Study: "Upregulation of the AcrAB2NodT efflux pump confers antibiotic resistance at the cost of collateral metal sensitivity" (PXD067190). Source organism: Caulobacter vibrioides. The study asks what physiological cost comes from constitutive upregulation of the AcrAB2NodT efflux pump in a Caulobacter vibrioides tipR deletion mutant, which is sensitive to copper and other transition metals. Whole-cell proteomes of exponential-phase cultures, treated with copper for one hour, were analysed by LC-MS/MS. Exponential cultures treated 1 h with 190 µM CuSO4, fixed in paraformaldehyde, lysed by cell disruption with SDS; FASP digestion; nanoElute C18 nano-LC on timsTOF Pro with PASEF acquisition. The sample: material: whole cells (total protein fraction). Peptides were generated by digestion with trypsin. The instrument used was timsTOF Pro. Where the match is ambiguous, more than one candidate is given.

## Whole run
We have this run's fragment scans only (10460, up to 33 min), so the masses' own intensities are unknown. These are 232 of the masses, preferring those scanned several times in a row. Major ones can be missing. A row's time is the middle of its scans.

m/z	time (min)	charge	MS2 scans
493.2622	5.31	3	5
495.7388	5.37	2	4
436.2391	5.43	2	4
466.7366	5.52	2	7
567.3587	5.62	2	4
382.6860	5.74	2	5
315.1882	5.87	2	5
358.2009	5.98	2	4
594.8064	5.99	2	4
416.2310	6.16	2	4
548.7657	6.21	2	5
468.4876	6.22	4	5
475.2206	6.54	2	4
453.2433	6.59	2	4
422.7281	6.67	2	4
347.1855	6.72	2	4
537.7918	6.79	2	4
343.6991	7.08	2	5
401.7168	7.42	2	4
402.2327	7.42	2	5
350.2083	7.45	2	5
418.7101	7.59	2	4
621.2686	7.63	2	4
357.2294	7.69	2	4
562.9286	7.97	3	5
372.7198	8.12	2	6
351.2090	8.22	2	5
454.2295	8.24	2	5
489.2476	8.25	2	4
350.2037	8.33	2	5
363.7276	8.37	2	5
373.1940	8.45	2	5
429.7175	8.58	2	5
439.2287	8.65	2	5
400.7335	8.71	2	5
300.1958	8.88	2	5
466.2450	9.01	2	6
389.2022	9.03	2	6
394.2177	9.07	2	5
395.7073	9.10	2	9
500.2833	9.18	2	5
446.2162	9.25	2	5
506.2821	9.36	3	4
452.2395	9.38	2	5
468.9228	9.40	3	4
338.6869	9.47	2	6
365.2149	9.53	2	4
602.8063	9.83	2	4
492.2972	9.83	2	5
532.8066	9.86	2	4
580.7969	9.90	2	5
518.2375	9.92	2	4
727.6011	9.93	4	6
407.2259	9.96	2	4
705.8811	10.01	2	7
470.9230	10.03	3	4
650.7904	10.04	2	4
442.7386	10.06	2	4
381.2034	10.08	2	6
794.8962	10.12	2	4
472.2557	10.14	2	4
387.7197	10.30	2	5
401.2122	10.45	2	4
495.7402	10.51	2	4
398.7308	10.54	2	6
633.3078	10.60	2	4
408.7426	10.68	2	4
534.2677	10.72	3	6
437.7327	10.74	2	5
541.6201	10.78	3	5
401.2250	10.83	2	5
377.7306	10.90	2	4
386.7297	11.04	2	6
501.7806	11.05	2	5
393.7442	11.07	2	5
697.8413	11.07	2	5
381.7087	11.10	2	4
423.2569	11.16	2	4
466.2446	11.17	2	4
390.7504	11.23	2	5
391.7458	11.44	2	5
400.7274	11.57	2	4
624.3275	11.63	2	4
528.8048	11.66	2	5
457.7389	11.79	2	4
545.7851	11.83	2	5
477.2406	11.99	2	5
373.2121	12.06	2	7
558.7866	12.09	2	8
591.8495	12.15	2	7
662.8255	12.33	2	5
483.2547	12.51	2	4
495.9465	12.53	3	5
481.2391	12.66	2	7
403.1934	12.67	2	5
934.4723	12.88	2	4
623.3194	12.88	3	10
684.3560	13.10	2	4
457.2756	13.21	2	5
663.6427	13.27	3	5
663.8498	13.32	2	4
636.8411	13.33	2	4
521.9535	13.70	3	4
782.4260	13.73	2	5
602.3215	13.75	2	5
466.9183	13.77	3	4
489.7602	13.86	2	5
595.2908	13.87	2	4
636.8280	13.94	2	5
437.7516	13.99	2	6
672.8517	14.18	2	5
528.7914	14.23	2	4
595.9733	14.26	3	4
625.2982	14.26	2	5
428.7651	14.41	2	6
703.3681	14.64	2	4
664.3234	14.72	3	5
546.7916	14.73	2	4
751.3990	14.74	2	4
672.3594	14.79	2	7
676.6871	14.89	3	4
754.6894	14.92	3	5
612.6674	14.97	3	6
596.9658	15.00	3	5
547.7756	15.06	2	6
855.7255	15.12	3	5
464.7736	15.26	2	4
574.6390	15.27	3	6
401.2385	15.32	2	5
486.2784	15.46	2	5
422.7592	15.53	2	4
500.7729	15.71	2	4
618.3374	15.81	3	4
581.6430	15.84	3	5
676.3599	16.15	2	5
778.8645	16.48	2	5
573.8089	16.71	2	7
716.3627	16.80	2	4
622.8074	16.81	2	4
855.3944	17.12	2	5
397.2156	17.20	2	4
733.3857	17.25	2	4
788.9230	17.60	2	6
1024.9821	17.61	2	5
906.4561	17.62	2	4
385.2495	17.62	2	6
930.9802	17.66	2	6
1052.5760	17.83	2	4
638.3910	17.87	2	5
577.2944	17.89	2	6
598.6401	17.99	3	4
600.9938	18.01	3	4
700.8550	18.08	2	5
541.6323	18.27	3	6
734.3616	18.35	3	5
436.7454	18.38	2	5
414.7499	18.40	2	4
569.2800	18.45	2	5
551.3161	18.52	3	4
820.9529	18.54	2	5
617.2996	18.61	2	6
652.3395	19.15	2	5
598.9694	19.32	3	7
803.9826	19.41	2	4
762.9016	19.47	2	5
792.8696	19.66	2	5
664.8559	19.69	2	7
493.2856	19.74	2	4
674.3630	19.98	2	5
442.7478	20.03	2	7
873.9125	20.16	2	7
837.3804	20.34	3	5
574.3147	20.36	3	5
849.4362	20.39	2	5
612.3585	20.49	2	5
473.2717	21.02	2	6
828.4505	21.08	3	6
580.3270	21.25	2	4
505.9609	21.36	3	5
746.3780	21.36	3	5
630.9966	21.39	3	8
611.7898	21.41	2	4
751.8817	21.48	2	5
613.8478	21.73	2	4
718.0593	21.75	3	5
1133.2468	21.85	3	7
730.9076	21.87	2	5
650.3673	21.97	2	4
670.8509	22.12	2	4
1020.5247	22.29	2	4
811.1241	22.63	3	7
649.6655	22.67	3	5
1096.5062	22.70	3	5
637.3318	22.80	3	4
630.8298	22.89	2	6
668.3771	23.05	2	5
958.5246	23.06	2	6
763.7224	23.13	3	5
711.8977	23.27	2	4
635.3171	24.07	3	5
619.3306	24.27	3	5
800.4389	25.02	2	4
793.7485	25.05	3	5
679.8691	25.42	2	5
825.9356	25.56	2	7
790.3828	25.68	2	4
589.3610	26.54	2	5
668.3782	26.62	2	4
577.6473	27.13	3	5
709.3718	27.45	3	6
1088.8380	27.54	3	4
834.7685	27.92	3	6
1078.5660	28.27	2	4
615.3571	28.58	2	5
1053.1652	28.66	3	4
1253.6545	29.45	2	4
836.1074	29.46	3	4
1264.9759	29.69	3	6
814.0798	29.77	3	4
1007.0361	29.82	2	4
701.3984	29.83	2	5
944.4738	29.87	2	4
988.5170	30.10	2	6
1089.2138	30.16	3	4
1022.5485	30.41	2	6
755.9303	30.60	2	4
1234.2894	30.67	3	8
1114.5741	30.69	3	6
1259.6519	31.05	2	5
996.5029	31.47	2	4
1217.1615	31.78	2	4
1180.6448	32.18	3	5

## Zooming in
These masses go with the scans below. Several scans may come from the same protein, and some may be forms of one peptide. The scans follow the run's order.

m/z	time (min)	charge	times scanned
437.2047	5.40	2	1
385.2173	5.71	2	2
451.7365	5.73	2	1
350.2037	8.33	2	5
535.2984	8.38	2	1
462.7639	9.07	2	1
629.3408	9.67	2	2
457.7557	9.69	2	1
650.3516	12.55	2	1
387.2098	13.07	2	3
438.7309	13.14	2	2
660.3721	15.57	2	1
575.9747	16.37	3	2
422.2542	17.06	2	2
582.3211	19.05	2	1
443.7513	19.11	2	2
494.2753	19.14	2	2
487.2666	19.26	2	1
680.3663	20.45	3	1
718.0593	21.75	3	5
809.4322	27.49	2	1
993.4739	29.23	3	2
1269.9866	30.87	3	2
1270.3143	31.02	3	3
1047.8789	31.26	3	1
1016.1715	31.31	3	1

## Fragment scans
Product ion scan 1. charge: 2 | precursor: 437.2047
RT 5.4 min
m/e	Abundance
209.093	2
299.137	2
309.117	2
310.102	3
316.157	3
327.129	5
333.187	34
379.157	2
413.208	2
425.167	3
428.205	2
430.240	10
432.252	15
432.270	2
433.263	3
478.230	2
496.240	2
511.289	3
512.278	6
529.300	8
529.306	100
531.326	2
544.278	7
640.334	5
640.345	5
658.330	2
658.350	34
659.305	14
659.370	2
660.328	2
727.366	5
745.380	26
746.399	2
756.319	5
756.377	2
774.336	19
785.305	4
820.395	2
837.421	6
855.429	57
Likeliest peptide: VDDNPASR (prob. 99%)
Source protein: TonB-dependent receptor (CCNA_02910, A0A0H3CBS1)
Annotation: [(316.157, "y3-17"), (327.129, "internal DNP"), (333.187, "y3"), (379.157, "y7-17(2+)"), (413.208, "y4-17"), (428.205, "prec-18(2+)"), (430.240, "y4"), (544.278, "y5"), (659.305, "y6"), (756.319, "y7-18"), (774.336, "y7")]

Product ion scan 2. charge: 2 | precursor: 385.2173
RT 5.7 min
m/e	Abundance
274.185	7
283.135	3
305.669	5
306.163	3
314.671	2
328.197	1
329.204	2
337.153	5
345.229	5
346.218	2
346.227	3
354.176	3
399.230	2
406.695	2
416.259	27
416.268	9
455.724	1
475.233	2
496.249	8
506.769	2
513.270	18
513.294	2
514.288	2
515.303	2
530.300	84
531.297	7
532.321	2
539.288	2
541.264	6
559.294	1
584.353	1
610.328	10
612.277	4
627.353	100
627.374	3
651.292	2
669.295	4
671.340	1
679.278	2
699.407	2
Likeliest peptide: AAPNAAVR (prob. 99%)
Source protein: TonB-dependent receptor (CCNA_02910, A0A0H3CBS1)
Annotation: [(274.185, "y2"), (305.669, "y6-17(2+)"), (328.197, "y3-17"), (337.153, "b4-17"), (354.176, "b4"), (399.230, "y4-17"), (416.259, "y4"), (496.249, "b6"), (513.270, "y5-17"), (530.300, "y5"), (610.328, "y6-17"), (627.353, "y6")]

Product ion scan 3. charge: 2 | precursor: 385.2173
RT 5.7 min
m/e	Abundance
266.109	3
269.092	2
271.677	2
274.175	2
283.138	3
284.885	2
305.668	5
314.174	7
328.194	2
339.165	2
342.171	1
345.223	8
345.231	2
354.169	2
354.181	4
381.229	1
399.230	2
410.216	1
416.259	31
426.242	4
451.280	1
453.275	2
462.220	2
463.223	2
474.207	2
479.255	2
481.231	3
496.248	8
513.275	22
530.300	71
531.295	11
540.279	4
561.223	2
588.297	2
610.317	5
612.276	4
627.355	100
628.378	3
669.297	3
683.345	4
Same precursor as scan 2 and at about the same time. Shared peaks include scan 2's b4, b6, y4, y5 and y6.
Likeliest peptide: AAPNAAVR (prob. 99%)
Source protein: TonB-dependent receptor (CCNA_02910, A0A0H3CBS1)
Annotation: [(283.138, "internal APN"), (305.668, "y6-17(2+)"), (328.194, "y3-17"), (345.223, "y3"), (354.181, "b4"), (399.230, "y4-17"), (416.259, "y4"), (496.248, "b6"), (513.275, "y5-17"), (530.300, "y5"), (627.355, "y6")]

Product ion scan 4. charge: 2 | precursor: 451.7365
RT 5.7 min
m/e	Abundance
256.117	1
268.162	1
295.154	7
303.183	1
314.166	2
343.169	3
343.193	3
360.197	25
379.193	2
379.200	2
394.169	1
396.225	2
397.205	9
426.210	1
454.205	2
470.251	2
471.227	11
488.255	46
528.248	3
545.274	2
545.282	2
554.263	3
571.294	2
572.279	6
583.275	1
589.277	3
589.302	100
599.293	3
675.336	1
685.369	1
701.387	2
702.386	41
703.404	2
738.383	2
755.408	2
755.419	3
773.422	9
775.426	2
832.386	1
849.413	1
Likeliest peptide: EALTQGQR (prob. 99%)
Source protein: TonB-dependent receptor (CCNA_02910, A0A0H3CBS1)
Annotation: [(295.154, "y5(2+)"), (314.166, "b3"), (343.169, "y3-17"), (343.193, "internal LTQ"), (360.197, "y3"), (397.205, "b4-18"), (471.227, "y4-17"), (488.255, "y4"), (571.294, "y5-18"), (572.279, "y5-17"), (583.275, "b6-17"), (589.302, "y5"), (702.386, "y6"), (755.419, "y7-18"), (773.422, "y7")]

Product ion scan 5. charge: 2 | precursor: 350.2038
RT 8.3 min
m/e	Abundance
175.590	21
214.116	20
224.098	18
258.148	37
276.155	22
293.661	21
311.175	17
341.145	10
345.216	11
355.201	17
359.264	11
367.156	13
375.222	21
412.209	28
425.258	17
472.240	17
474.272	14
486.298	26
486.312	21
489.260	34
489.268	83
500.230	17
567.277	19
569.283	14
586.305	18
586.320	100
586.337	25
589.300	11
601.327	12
Likeliest peptide: AAAPLEK (prob. 75%)
Source protein: a variant or close relative of non-specific protein-tyrosine kinase (CC_0164, Q9ABR2), if the peptide is right
Annotation: [(214.116, "b3"), (258.148, "y2-18"), (276.155, "y2"), (311.175, "b4"), (486.298, "y4")]

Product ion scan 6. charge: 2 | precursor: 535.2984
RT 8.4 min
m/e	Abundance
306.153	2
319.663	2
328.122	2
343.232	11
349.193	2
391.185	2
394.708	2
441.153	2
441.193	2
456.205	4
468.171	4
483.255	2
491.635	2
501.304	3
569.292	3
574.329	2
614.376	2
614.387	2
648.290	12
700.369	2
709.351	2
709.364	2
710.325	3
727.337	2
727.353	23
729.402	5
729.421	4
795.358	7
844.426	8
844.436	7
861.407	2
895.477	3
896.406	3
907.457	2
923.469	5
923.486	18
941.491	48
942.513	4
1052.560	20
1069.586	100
Likeliest peptide: KPDDISAPVK (prob. 99%)
Source protein: TonB-dependent receptor (CCNA_02910, A0A0H3CBS1)
Annotation: [(319.663, "b6-18(2+)"), (343.232, "y3"), (456.205, "b4"), (501.304, "y5"), (569.292, "b5"), (614.387, "y6"), (709.351, "b7-18"), (710.325, "b7-17"), (727.353, "b7"), (729.421, "y7"), (844.436, "y8"), (923.486, "b9"), (941.491, "y9"), (1069.586, "prec")]

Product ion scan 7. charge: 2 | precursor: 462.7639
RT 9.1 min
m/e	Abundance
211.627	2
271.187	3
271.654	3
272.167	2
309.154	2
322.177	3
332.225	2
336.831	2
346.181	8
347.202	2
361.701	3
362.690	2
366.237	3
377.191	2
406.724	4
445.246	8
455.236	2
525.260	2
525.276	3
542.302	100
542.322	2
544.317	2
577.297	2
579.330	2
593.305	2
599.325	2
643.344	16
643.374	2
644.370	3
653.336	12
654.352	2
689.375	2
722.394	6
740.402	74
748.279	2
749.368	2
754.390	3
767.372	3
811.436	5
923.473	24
Likeliest peptide: LAPTPVGNR (prob. 99%)
Source protein: TonB-dependent receptor (CCNA_02910, A0A0H3CBS1)
Annotation: [(271.654, "y5(2+)"), (322.177, "y6(2+)"), (346.181, "y3"), (361.701, "y7-18(2+)"), (445.246, "y4"), (525.276, "y5-17"), (542.302, "y5"), (643.344, "y6"), (722.394, "y7-18"), (740.402, "y7"), (811.436, "y8")]

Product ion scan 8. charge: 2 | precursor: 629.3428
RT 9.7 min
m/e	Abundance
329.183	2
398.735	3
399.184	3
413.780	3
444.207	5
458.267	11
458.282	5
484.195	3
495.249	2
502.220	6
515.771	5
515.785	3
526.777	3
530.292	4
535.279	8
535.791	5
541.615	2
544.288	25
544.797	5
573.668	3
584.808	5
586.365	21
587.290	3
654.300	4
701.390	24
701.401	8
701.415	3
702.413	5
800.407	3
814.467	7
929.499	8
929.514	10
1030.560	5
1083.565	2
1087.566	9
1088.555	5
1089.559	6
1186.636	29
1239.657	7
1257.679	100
Likeliest peptide: AVGTDIDKPSVR (prob. 99%)
Source protein: Ribosomal protein L11 methyltransferase (prmA, Q9A838)
Annotation: [(329.183, "b4"), (398.735, "y7-18(2+)"), (444.207, "b5"), (458.267, "y4"), (515.785, "y9(2+)"), (535.279, "y10-18(2+)"), (544.288, "y10(2+)"), (584.808, "y11-18(2+)"), (586.365, "y5"), (654.300, "b7-18"), (701.390, "y6"), (800.407, "b8"), (814.467, "y7"), (929.499, "y8"), (1030.560, "y9"), (1083.565, "b11"), (1087.566, "y10"), (1186.636, "y11"), (1257.679, "prec")]

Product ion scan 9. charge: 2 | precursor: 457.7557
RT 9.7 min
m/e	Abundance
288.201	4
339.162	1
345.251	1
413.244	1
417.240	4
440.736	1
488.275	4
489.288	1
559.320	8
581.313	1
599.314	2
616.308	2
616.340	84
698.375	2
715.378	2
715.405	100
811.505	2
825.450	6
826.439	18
Likeliest peptide: AQVGAAELR (prob. 99%)
Source protein: TonB-dependent receptor (CCNA_02910, A0A0H3CBS1)
Annotation: [(288.201, "y2"), (339.162, "b4-17"), (417.240, "y3"), (488.275, "y4"), (559.320, "y5"), (599.314, "y6-17"), (616.340, "y6"), (698.375, "y7-17"), (715.405, "y7"), (825.450, "y8-18"), (826.439, "y8-17")]

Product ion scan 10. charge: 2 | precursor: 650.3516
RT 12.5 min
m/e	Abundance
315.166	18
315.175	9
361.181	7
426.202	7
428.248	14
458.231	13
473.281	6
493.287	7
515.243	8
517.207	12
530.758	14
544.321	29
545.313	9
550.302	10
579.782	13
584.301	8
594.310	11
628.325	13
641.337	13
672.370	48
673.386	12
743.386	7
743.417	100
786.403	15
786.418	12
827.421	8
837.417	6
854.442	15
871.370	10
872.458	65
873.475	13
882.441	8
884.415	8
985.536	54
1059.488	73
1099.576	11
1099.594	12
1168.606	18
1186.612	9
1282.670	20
Likeliest peptide: ISNLEAQAQVAR (prob. 99%)
Source protein: non-specific protein-tyrosine kinase (CC_0164, Q9ABR2)
Annotation: [(315.166, "b3"), (428.248, "b4"), (473.281, "y4"), (544.321, "y5"), (550.302, "y10(2+)"), (628.325, "b6"), (641.337, "prec-18(2+)"), (672.370, "y6"), (743.417, "y7"), (827.421, "b8"), (854.442, "y8-18"), (872.458, "y8"), (985.536, "y9"), (1099.594, "y10"), (1168.606, "y11-18"), (1186.612, "y11")]

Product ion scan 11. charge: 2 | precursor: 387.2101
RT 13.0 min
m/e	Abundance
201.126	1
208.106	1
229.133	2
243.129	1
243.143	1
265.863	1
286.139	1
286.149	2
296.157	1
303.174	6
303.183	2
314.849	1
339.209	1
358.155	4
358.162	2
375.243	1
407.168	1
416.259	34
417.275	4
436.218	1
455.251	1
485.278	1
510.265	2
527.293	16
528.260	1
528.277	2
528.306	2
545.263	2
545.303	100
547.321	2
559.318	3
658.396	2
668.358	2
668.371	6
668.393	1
Likeliest peptide: DLELAGR (prob. 98%)
Source protein: TonB-dependent receptor (CCNA_02910, A0A0H3CBS1)
Annotation: [(201.126, "a2"), (286.149, "y3-17"), (303.174, "y3"), (358.162, "b3"), (416.259, "y4"), (527.293, "y5-18"), (528.277, "y5-17"), (545.303, "y5"), (658.396, "y6")]

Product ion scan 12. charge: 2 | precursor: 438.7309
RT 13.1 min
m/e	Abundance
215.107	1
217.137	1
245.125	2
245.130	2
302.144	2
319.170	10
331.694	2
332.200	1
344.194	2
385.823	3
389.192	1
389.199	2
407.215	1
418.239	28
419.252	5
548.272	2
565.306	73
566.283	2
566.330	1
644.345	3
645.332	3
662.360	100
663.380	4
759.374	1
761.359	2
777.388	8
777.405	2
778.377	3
Likeliest peptide: VDPFVSGR (prob. 99%)
Source protein: TonB-dependent receptor (CCNA_02910, A0A0H3CBS1)
Annotation: [(302.144, "y3-17"), (319.170, "y3"), (344.194, "internal PFV"), (389.199, "y7(2+)"), (418.239, "y4"), (548.272, "y5-17"), (565.306, "y5"), (644.345, "y6-18"), (645.332, "b6"), (662.360, "y6"), (759.374, "y7-18"), (777.388, "y7")]

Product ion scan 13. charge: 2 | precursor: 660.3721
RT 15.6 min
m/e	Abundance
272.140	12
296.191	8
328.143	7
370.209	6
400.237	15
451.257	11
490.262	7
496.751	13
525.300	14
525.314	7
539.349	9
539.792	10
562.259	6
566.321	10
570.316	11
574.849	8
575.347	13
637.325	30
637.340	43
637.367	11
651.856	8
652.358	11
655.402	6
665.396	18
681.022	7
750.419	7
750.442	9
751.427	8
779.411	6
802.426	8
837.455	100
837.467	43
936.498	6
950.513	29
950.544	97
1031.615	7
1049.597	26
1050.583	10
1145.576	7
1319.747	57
Likeliest peptide: GNVVLSLGYNKR (prob. 99%)
Source protein: TonB-dependent receptor (CCNA_02910, A0A0H3CBS1)
Annotation: [(370.209, "b4"), (400.237, "y3-17"), (525.314, "y9(2+)"), (566.321, "y10-17(2+)"), (570.316, "b6"), (574.849, "y10(2+)"), (637.340, "y5"), (651.856, "prec-17(2+)"), (652.358, "prec-17(2+) M+1"), (665.396, "b7-18"), (750.419, "y6"), (837.455, "y7"), (950.544, "y8"), (1031.615, "y9-18"), (1049.597, "y9"), (1319.747, "prec")]

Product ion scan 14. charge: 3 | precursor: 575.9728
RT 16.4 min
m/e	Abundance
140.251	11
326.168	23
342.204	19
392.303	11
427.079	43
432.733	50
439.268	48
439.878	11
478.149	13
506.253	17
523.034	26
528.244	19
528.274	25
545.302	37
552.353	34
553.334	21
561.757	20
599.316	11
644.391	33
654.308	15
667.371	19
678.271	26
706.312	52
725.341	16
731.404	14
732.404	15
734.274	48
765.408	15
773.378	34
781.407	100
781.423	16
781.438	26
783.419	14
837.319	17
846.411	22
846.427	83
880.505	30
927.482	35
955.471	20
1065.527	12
Likeliest peptide: KAAAPLDNVDSVELQR (prob. 90%)
Source protein: non-specific protein-tyrosine kinase (CC_0164, Q9ABR2)
Annotation: [(342.204, "internal VEL"), (439.268, "b5"), (528.274, "y4-17"), (545.302, "y4"), (552.353, "b6"), (654.308, "internal PLDNVD"), (667.371, "b7"), (731.404, "y6"), (781.423, "b8"), (846.427, "y7"), (880.505, "b9"), (927.482, "y8-18"), (1065.527, "b11-17")]

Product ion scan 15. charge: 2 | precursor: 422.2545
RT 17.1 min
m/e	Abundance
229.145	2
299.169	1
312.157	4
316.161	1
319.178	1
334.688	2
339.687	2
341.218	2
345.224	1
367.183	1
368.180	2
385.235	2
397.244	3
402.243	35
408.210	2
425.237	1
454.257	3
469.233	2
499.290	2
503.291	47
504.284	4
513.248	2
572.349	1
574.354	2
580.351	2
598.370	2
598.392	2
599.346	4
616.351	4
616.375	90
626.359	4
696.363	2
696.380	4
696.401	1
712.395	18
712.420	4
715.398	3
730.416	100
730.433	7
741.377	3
Likeliest peptide: INLTGLGR (prob. 99%)
Source protein: TonB-dependent receptor (CCNA_02910, A0A0H3CBS1)
Annotation: [(341.218, "b3"), (345.224, "y3"), (402.243, "y4"), (425.237, "b4-17"), (499.290, "b5"), (503.291, "y5"), (598.370, "y6-18"), (599.346, "y6-17"), (616.375, "y6"), (730.416, "y7")]

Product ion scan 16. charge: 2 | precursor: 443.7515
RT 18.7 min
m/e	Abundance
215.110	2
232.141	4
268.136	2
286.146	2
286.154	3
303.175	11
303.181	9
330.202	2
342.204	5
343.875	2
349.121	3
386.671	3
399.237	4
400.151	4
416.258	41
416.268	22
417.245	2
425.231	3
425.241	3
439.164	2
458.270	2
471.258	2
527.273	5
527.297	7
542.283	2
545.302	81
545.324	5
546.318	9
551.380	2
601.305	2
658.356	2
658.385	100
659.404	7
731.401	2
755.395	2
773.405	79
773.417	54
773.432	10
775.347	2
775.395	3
Against scan 11, this peptide measures about 113.08 Da heavier. Shared peaks include scan 11's y3, y4, y5 and y6.
Likeliest peptide: LDLELAGR (prob. 99%)
Source protein: TonB-dependent receptor (CCNA_02910, A0A0H3CBS1)
Annotation: [(215.110, "y2-17"), (232.141, "y2"), (286.154, "y3-17"), (303.175, "y3"), (342.204, "b3"), (399.237, "y4-17"), (416.258, "y4"), (527.297, "y5-18"), (545.302, "y5"), (658.385, "y6"), (755.395, "y7-18"), (773.417, "y7")]

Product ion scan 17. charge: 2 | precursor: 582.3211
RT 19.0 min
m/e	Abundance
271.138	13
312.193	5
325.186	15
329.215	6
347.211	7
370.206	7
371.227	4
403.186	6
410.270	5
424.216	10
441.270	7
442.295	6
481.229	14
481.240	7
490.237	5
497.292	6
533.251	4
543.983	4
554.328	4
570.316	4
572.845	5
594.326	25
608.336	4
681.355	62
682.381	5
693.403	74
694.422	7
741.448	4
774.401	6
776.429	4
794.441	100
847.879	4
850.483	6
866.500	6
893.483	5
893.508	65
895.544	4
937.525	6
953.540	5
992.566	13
Compared with scan 13, the neutral mass is about 156.10 Da lighter. Shared peaks include scan 13's b4 and b6. Moved by the same mass: that scan's y5 to 481.240 (y4 here), y6 to 594.326 (y5 here), y7 to 681.355 (y6 here), y8 to 794.441 (y7 here), y9 to 893.508 (y8 here).
Likeliest peptide: GNVVLSLGYNK (prob. 99%)
Source protein: TonB-dependent receptor (CCNA_02910, A0A0H3CBS1)
Annotation: [(271.138, "b3"), (370.206, "b4"), (371.227, "internal LSLG"), (424.216, "y3"), (481.240, "y4"), (570.316, "b6"), (594.326, "y5"), (681.355, "y6"), (776.429, "y7-18"), (794.441, "y7"), (893.508, "y8"), (992.566, "y9")]

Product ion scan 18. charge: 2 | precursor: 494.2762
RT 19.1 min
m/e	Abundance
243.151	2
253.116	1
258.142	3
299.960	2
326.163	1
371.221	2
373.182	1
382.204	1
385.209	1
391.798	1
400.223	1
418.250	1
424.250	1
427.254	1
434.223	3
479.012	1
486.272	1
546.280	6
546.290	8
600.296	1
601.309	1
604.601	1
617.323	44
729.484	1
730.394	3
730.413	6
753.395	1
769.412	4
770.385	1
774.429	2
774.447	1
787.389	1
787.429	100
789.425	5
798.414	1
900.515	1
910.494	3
Likeliest peptide: SIGLAELER (prob. 99%)
Source protein: non-specific protein-tyrosine kinase (CC_0164, Q9ABR2)
Annotation: [(258.142, "b3"), (385.209, "y7-18(2+)"), (400.223, "y3-17"), (424.250, "b5-18"), (427.254, "internal LAEL"), (546.290, "y4"), (600.296, "y5-17"), (617.323, "y5"), (730.413, "y6"), (769.412, "y7-18"), (787.429, "y7"), (900.515, "y8")]

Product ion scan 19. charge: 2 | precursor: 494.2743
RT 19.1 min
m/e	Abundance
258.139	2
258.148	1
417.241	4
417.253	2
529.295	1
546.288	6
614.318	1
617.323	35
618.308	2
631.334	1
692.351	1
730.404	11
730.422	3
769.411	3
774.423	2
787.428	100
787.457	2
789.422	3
Same precursor as scan 18 and at about the same time. Shared peaks include scan 18's b3, y4, y5, y6 and y7.
Likeliest peptide: SIGLAELER (prob. 99%)
Source protein: non-specific protein-tyrosine kinase (CC_0164, Q9ABR2)
Annotation: [(258.148, "b3"), (417.241, "y3"), (546.288, "y4"), (617.323, "y5"), (730.404, "y6"), (769.411, "y7-18"), (787.428, "y7")]

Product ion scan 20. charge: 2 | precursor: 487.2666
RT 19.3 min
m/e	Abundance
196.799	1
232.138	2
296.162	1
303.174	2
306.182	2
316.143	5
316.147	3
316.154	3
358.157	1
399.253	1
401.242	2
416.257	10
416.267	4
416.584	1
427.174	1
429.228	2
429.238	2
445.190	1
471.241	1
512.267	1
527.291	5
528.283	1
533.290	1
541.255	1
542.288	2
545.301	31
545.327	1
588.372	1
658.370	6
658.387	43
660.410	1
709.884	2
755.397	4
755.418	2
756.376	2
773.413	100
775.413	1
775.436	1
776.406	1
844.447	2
Compared with scan 16, this peptide measures about 87.03 Da heavier. The peaks in common include that scan's y2, y3, y4, y5, y6 and y7. Moved by the same mass: that scan's b3 to 429.238 (b4 here).
Likeliest peptide: SLDLELAGR (prob. 99%)
Source protein: TonB-dependent receptor (CCNA_02910, A0A0H3CBS1)
Annotation: [(232.138, "y2"), (303.174, "y3"), (316.147, "b3"), (358.157, "internal DLE"), (416.257, "y4"), (429.238, "b4"), (471.241, "internal LDLE"), (527.291, "y5-18"), (528.283, "y5-17"), (545.301, "y5"), (658.387, "y6"), (755.397, "y7-18"), (756.376, "y7-17"), (773.413, "y7")]

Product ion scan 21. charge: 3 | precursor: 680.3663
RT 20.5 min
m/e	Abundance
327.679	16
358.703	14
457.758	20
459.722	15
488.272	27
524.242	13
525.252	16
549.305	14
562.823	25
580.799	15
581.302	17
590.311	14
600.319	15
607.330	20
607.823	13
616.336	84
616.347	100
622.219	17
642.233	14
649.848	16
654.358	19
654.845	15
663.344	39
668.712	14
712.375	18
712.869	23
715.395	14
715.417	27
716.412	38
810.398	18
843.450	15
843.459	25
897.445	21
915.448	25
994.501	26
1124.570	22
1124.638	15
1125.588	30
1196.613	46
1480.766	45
Relative to scan 9, this peptide measures about 1124.58 Da heavier. Recurring here: that scan's y4, y6 and y7.
Likeliest peptide: ARPDLTSSSPIAQVGAAELR (prob. 90%)
Source protein: TonB-dependent receptor (CCNA_02910, A0A0H3CBS1)
Annotation: [(327.679, "b6(2+)"), (457.758, "y9(2+)"), (488.272, "y4"), (562.823, "y11(2+)"), (590.311, "b12-17(2+)"), (616.336, "y6"), (649.848, "y13(2+)"), (654.358, "b6"), (712.375, "b14(2+)"), (715.417, "y7"), (810.398, "b8-18"), (843.459, "y8"), (897.445, "b9-18"), (915.448, "b9"), (994.501, "b10-18"), (1124.638, "y11"), (1125.588, "b11"), (1196.613, "b12"), (1480.766, "b15")]

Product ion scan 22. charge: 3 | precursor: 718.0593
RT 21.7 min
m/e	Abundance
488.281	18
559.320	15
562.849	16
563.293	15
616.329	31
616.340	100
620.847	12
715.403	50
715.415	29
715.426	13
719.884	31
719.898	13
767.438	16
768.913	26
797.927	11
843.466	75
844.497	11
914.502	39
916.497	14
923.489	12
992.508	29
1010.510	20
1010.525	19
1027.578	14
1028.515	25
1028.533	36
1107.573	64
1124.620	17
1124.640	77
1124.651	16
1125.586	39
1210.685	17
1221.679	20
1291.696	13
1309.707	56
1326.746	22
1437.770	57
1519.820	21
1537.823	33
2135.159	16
Against scan 21, this peptide measures about 113.08 Da heavier. Shared peaks include scan 21's y4, y6, y8 and y11. Moved by the same mass, divided by the ion's charge: that scan's b6 to 767.438 (b7 here), b9 to 1028.533 (b10 here), b12 to 1309.707 (b13 here), b14(2+) to 768.913 (b15(2+) here).
Likeliest peptide: IARPDLTSSSPIAQVGAAELR (prob. 90%)
Source protein: TonB-dependent receptor (CCNA_02910, A0A0H3CBS1)
Annotation: [(488.281, "y4"), (559.320, "y5"), (563.293, "b11(2+)"), (616.340, "y6"), (767.438, "b7"), (768.913, "b15(2+)"), (843.466, "y8"), (914.502, "y9"), (923.489, "b9-18"), (1010.525, "b10-18"), (1027.578, "y10"), (1028.533, "b10"), (1107.573, "b11-18"), (1124.640, "y11"), (1125.586, "b11"), (1291.696, "b13-18"), (1309.707, "b13"), (1437.770, "b14")]

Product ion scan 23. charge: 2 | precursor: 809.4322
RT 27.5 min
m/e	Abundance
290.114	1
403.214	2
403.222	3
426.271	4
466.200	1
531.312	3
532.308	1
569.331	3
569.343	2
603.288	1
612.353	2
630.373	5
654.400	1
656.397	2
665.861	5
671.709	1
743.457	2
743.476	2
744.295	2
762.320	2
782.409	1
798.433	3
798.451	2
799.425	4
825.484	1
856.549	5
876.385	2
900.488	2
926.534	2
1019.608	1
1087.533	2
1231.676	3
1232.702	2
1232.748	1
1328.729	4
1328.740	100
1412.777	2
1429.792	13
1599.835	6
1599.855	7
Likeliest peptide: GMTPPDYLLVKPLSS (prob. 99%)
Source protein: non-specific protein-tyrosine kinase (CC_0164, Q9ABR2)
Annotation: [(290.114, "b3"), (403.222, "y4"), (426.271, "internal KPLS"), (531.312, "y5"), (630.373, "y6"), (743.457, "y7"), (744.295, "b7-18"), (762.320, "b7"), (856.549, "y8"), (1019.608, "y9"), (1087.533, "b10"), (1231.676, "y11"), (1328.740, "y12"), (1412.777, "y13-17"), (1429.792, "y13")]

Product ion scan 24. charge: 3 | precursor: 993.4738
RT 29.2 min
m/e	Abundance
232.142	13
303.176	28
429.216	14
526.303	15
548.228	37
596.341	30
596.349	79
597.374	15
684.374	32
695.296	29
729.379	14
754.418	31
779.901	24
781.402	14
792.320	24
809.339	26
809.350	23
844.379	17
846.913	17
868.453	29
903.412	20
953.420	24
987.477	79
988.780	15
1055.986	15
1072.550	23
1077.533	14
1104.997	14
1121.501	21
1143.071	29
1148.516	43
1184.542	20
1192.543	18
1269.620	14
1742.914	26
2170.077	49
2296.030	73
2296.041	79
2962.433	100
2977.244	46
Likeliest peptide: AEEFAFNPSQDLATGNLTGFNASPPVAGR (prob. 99%)
Source protein: TonB-dependent receptor (CCNA_02910, A0A0H3CBS1)
Annotation: [(232.142, "y2"), (303.176, "y3"), (548.228, "b5"), (596.349, "y6"), (695.296, "b6"), (729.379, "y15(2+)"), (754.418, "y8"), (779.901, "y16(2+)"), (792.320, "b7-17"), (809.350, "b7"), (868.453, "y9"), (987.477, "prec-18(3+)"), (1072.550, "y11"), (1121.501, "b10"), (1742.914, "y18"), (2170.077, "y22"), (2296.041, "b22")]

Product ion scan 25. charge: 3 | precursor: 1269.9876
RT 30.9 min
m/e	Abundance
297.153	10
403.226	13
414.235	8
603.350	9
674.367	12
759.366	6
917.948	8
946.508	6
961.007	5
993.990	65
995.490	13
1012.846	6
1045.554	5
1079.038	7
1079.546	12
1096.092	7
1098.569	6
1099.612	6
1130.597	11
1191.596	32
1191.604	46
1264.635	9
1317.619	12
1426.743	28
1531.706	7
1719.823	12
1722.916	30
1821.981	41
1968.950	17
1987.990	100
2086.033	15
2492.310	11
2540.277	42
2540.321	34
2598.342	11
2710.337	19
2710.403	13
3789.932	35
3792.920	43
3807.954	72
Likeliest peptide: ASGVVNTENLLNTLPQAVPGITSNVNNGSNGTATVDLR (prob. 90%)
Source protein: TonB-dependent receptor (CCNA_02910, A0A0H3CBS1)
Annotation: [(297.153, "b4-18"), (403.226, "y3"), (414.235, "b5"), (603.350, "y5"), (946.508, "y9"), (993.990, "y20(2+)"), (1079.038, "y22(2+)"), (1079.546, "y22(2+) M+1"), (1098.569, "b11"), (1191.604, "y24(2+)"), (1426.743, "b14"), (1719.823, "y17"), (1722.916, "b17"), (1821.981, "b18"), (1968.950, "y20-18"), (2086.033, "y21"), (2710.403, "y27"), (3807.954, "prec")]

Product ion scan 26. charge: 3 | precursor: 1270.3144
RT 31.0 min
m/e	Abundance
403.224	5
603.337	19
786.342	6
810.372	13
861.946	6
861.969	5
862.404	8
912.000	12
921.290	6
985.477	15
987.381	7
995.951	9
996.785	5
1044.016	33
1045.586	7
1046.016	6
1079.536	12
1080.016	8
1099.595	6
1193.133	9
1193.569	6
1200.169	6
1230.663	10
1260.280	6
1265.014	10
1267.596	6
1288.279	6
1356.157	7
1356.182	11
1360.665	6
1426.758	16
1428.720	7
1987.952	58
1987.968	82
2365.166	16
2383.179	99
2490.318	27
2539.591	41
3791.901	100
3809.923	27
Likeliest peptide: ASGVVNTENLLNTLPQAVPGITSNVNN[Deamidated]GSNGTATVDLR (prob. 40%); or ASGVVNTENLLNTLPQAVPGITSNVNNGSN[Deamidated]GTATVDLR (prob. 35%); or ASGVVNTENLLNTLPQAVPGITSNVN[Deamidated]NGSNGTATVDLR (prob. 5%)
Positional isomers that this scan does not fully resolve.
Source protein: TonB-dependent receptor (CCNA_02910, A0A0H3CBS1)
Annotation (top candidate): [(403.224, "y3"), (603.337, "y5"), (810.372, "y16(2+)"), (985.477, "b10"), (1044.016, "y21(2+)"), (1079.536, "y22(2+)"), (1356.182, "y27(2+)"), (1426.758, "b14"), (1987.968, "y20"), (2365.166, "y24-18"), (2383.179, "y24"), (2490.318, "b25")]

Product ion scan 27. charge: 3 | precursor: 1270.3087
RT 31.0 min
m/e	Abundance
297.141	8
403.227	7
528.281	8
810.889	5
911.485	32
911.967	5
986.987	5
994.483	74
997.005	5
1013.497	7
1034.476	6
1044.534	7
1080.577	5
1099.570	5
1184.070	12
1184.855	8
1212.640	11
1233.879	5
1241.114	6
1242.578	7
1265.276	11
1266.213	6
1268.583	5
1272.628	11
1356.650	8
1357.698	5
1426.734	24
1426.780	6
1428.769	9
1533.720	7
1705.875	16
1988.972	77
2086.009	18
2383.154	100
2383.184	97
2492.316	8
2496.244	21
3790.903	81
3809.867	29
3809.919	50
Likeliest peptide: none found

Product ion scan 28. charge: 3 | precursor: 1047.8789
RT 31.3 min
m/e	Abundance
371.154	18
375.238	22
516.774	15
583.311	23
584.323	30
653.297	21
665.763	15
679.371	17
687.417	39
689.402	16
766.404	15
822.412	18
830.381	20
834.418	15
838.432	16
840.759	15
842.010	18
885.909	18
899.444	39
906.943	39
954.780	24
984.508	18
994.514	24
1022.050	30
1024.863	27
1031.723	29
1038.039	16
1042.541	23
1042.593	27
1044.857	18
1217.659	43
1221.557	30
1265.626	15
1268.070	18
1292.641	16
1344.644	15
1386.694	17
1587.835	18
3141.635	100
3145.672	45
Likeliest peptide: IQNNLLSAEGATLTEQEISSLNQQLALSR (prob. 60%)
Source protein: non-specific protein-tyrosine kinase (CC_0164, Q9ABR2), if the peptide is right
Annotation: [(375.238, "y3"), (583.311, "b5"), (679.371, "b6-17"), (687.417, "y6"), (766.404, "b7-17"), (1042.541, "y19-18(2+)"), (1042.593, "y9"), (3141.635, "prec")]

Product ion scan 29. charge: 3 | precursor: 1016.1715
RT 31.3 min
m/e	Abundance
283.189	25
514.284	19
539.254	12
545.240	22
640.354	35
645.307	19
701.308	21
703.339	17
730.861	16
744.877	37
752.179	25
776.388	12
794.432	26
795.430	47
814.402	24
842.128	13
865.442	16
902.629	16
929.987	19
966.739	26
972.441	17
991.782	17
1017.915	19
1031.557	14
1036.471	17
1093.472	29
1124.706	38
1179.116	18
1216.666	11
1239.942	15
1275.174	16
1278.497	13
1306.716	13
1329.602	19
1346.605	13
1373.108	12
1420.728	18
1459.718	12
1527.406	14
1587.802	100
Likeliest peptide: QEQVTDMSAVLSGLPADSSVVDTEVEVLK (prob. 60%)
Source protein: non-specific protein-tyrosine kinase (CC_0164, Q9ABR2), if the peptide is right
Annotation: [(701.308, "b6"), (1031.557, "y9"), (1329.602, "b13-17"), (1346.605, "b13"), (1459.718, "b14"), (1587.802, "y15")]

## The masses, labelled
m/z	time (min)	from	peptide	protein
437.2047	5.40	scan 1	VDDNPASR	TonB-dependent receptor (A0A0H3CBS1)
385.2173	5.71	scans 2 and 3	AAPNAAVR	TonB-dependent receptor (A0A0H3CBS1)
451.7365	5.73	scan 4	EALTQGQR	TonB-dependent receptor (A0A0H3CBS1)
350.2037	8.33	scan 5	AAAPLEK (uncertain)	a variant or close relative of non-specific protein-tyrosine kinase (Q9ABR2), if the peptide is right
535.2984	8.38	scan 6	KPDDISAPVK	TonB-dependent receptor (A0A0H3CBS1)
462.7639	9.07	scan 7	LAPTPVGNR	TonB-dependent receptor (A0A0H3CBS1)
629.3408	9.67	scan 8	AVGTDIDKPSVR	prmA
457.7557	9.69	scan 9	AQVGAAELR	TonB-dependent receptor (A0A0H3CBS1)
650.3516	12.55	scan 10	ISNLEAQAQVAR	non-specific protein-tyrosine kinase (Q9ABR2)
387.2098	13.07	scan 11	DLELAGR	TonB-dependent receptor (A0A0H3CBS1)
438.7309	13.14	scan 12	VDPFVSGR	TonB-dependent receptor (A0A0H3CBS1)
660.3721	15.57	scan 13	GNVVLSLGYNKR	TonB-dependent receptor (A0A0H3CBS1)
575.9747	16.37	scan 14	KAAAPLDNVDSVELQR	non-specific protein-tyrosine kinase (Q9ABR2)
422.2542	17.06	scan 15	INLTGLGR	TonB-dependent receptor (A0A0H3CBS1)
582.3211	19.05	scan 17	GNVVLSLGYNK	TonB-dependent receptor (A0A0H3CBS1)
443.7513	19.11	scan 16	LDLELAGR	TonB-dependent receptor (A0A0H3CBS1)
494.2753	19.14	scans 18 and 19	SIGLAELER	non-specific protein-tyrosine kinase (Q9ABR2)
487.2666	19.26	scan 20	SLDLELAGR	TonB-dependent receptor (A0A0H3CBS1)
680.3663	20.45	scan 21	ARPDLTSSSPIAQVGAAELR	TonB-dependent receptor (A0A0H3CBS1)
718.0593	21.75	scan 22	IARPDLTSSSPIAQVGAAELR	TonB-dependent receptor (A0A0H3CBS1)
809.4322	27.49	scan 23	GMTPPDYLLVKPLSS	non-specific protein-tyrosine kinase (Q9ABR2)
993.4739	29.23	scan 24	AEEFAFNPSQDLATGNLTGFNASPPVAGR	TonB-dependent receptor (A0A0H3CBS1)
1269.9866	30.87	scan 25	ASGVVNTENLLNTLPQAVPGITSNVNNGSNGTATVDLR	TonB-dependent receptor (A0A0H3CBS1)
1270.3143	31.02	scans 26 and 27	ASGVVNTENLLNTLPQAVPGITSNVNN[Deamidated]GSNGTATVDLR (site uncertain)	TonB-dependent receptor (A0A0H3CBS1)
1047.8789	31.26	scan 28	IQNNLLSAEGATLTEQEISSLNQQLALSR (uncertain)	non-specific protein-tyrosine kinase (Q9ABR2), if the peptide is right
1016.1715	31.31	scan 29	QEQVTDMSAVLSGLPADSSVVDTEVEVLK (uncertain)	non-specific protein-tyrosine kinase (Q9ABR2), if the peptide is right

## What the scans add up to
- Scans 1, 2, 3, 4, 6, 7, 9, 11, 12, 13, 15, 16, 17, 20, 21, 22, 24, 25 and 26: 17 peptides of TonB-dependent receptor (CCNA_02910, A0A0H3CBS1). These scans cover residues 48-106, 207-226, 256-263, 265-272, 344-352, 555-583, 606-614, 677-684, 846-855 and 901-908 of its 979 residues.
- Scans 10, 14, 18, 19 and 23: 4 peptides of non-specific protein-tyrosine kinase (CC_0164, Q9ABR2). These scans cover residues 138-153, 355-366, 390-398 and 507-521 of its 739 residues. Scans 5, 28 and 29 may belong here too.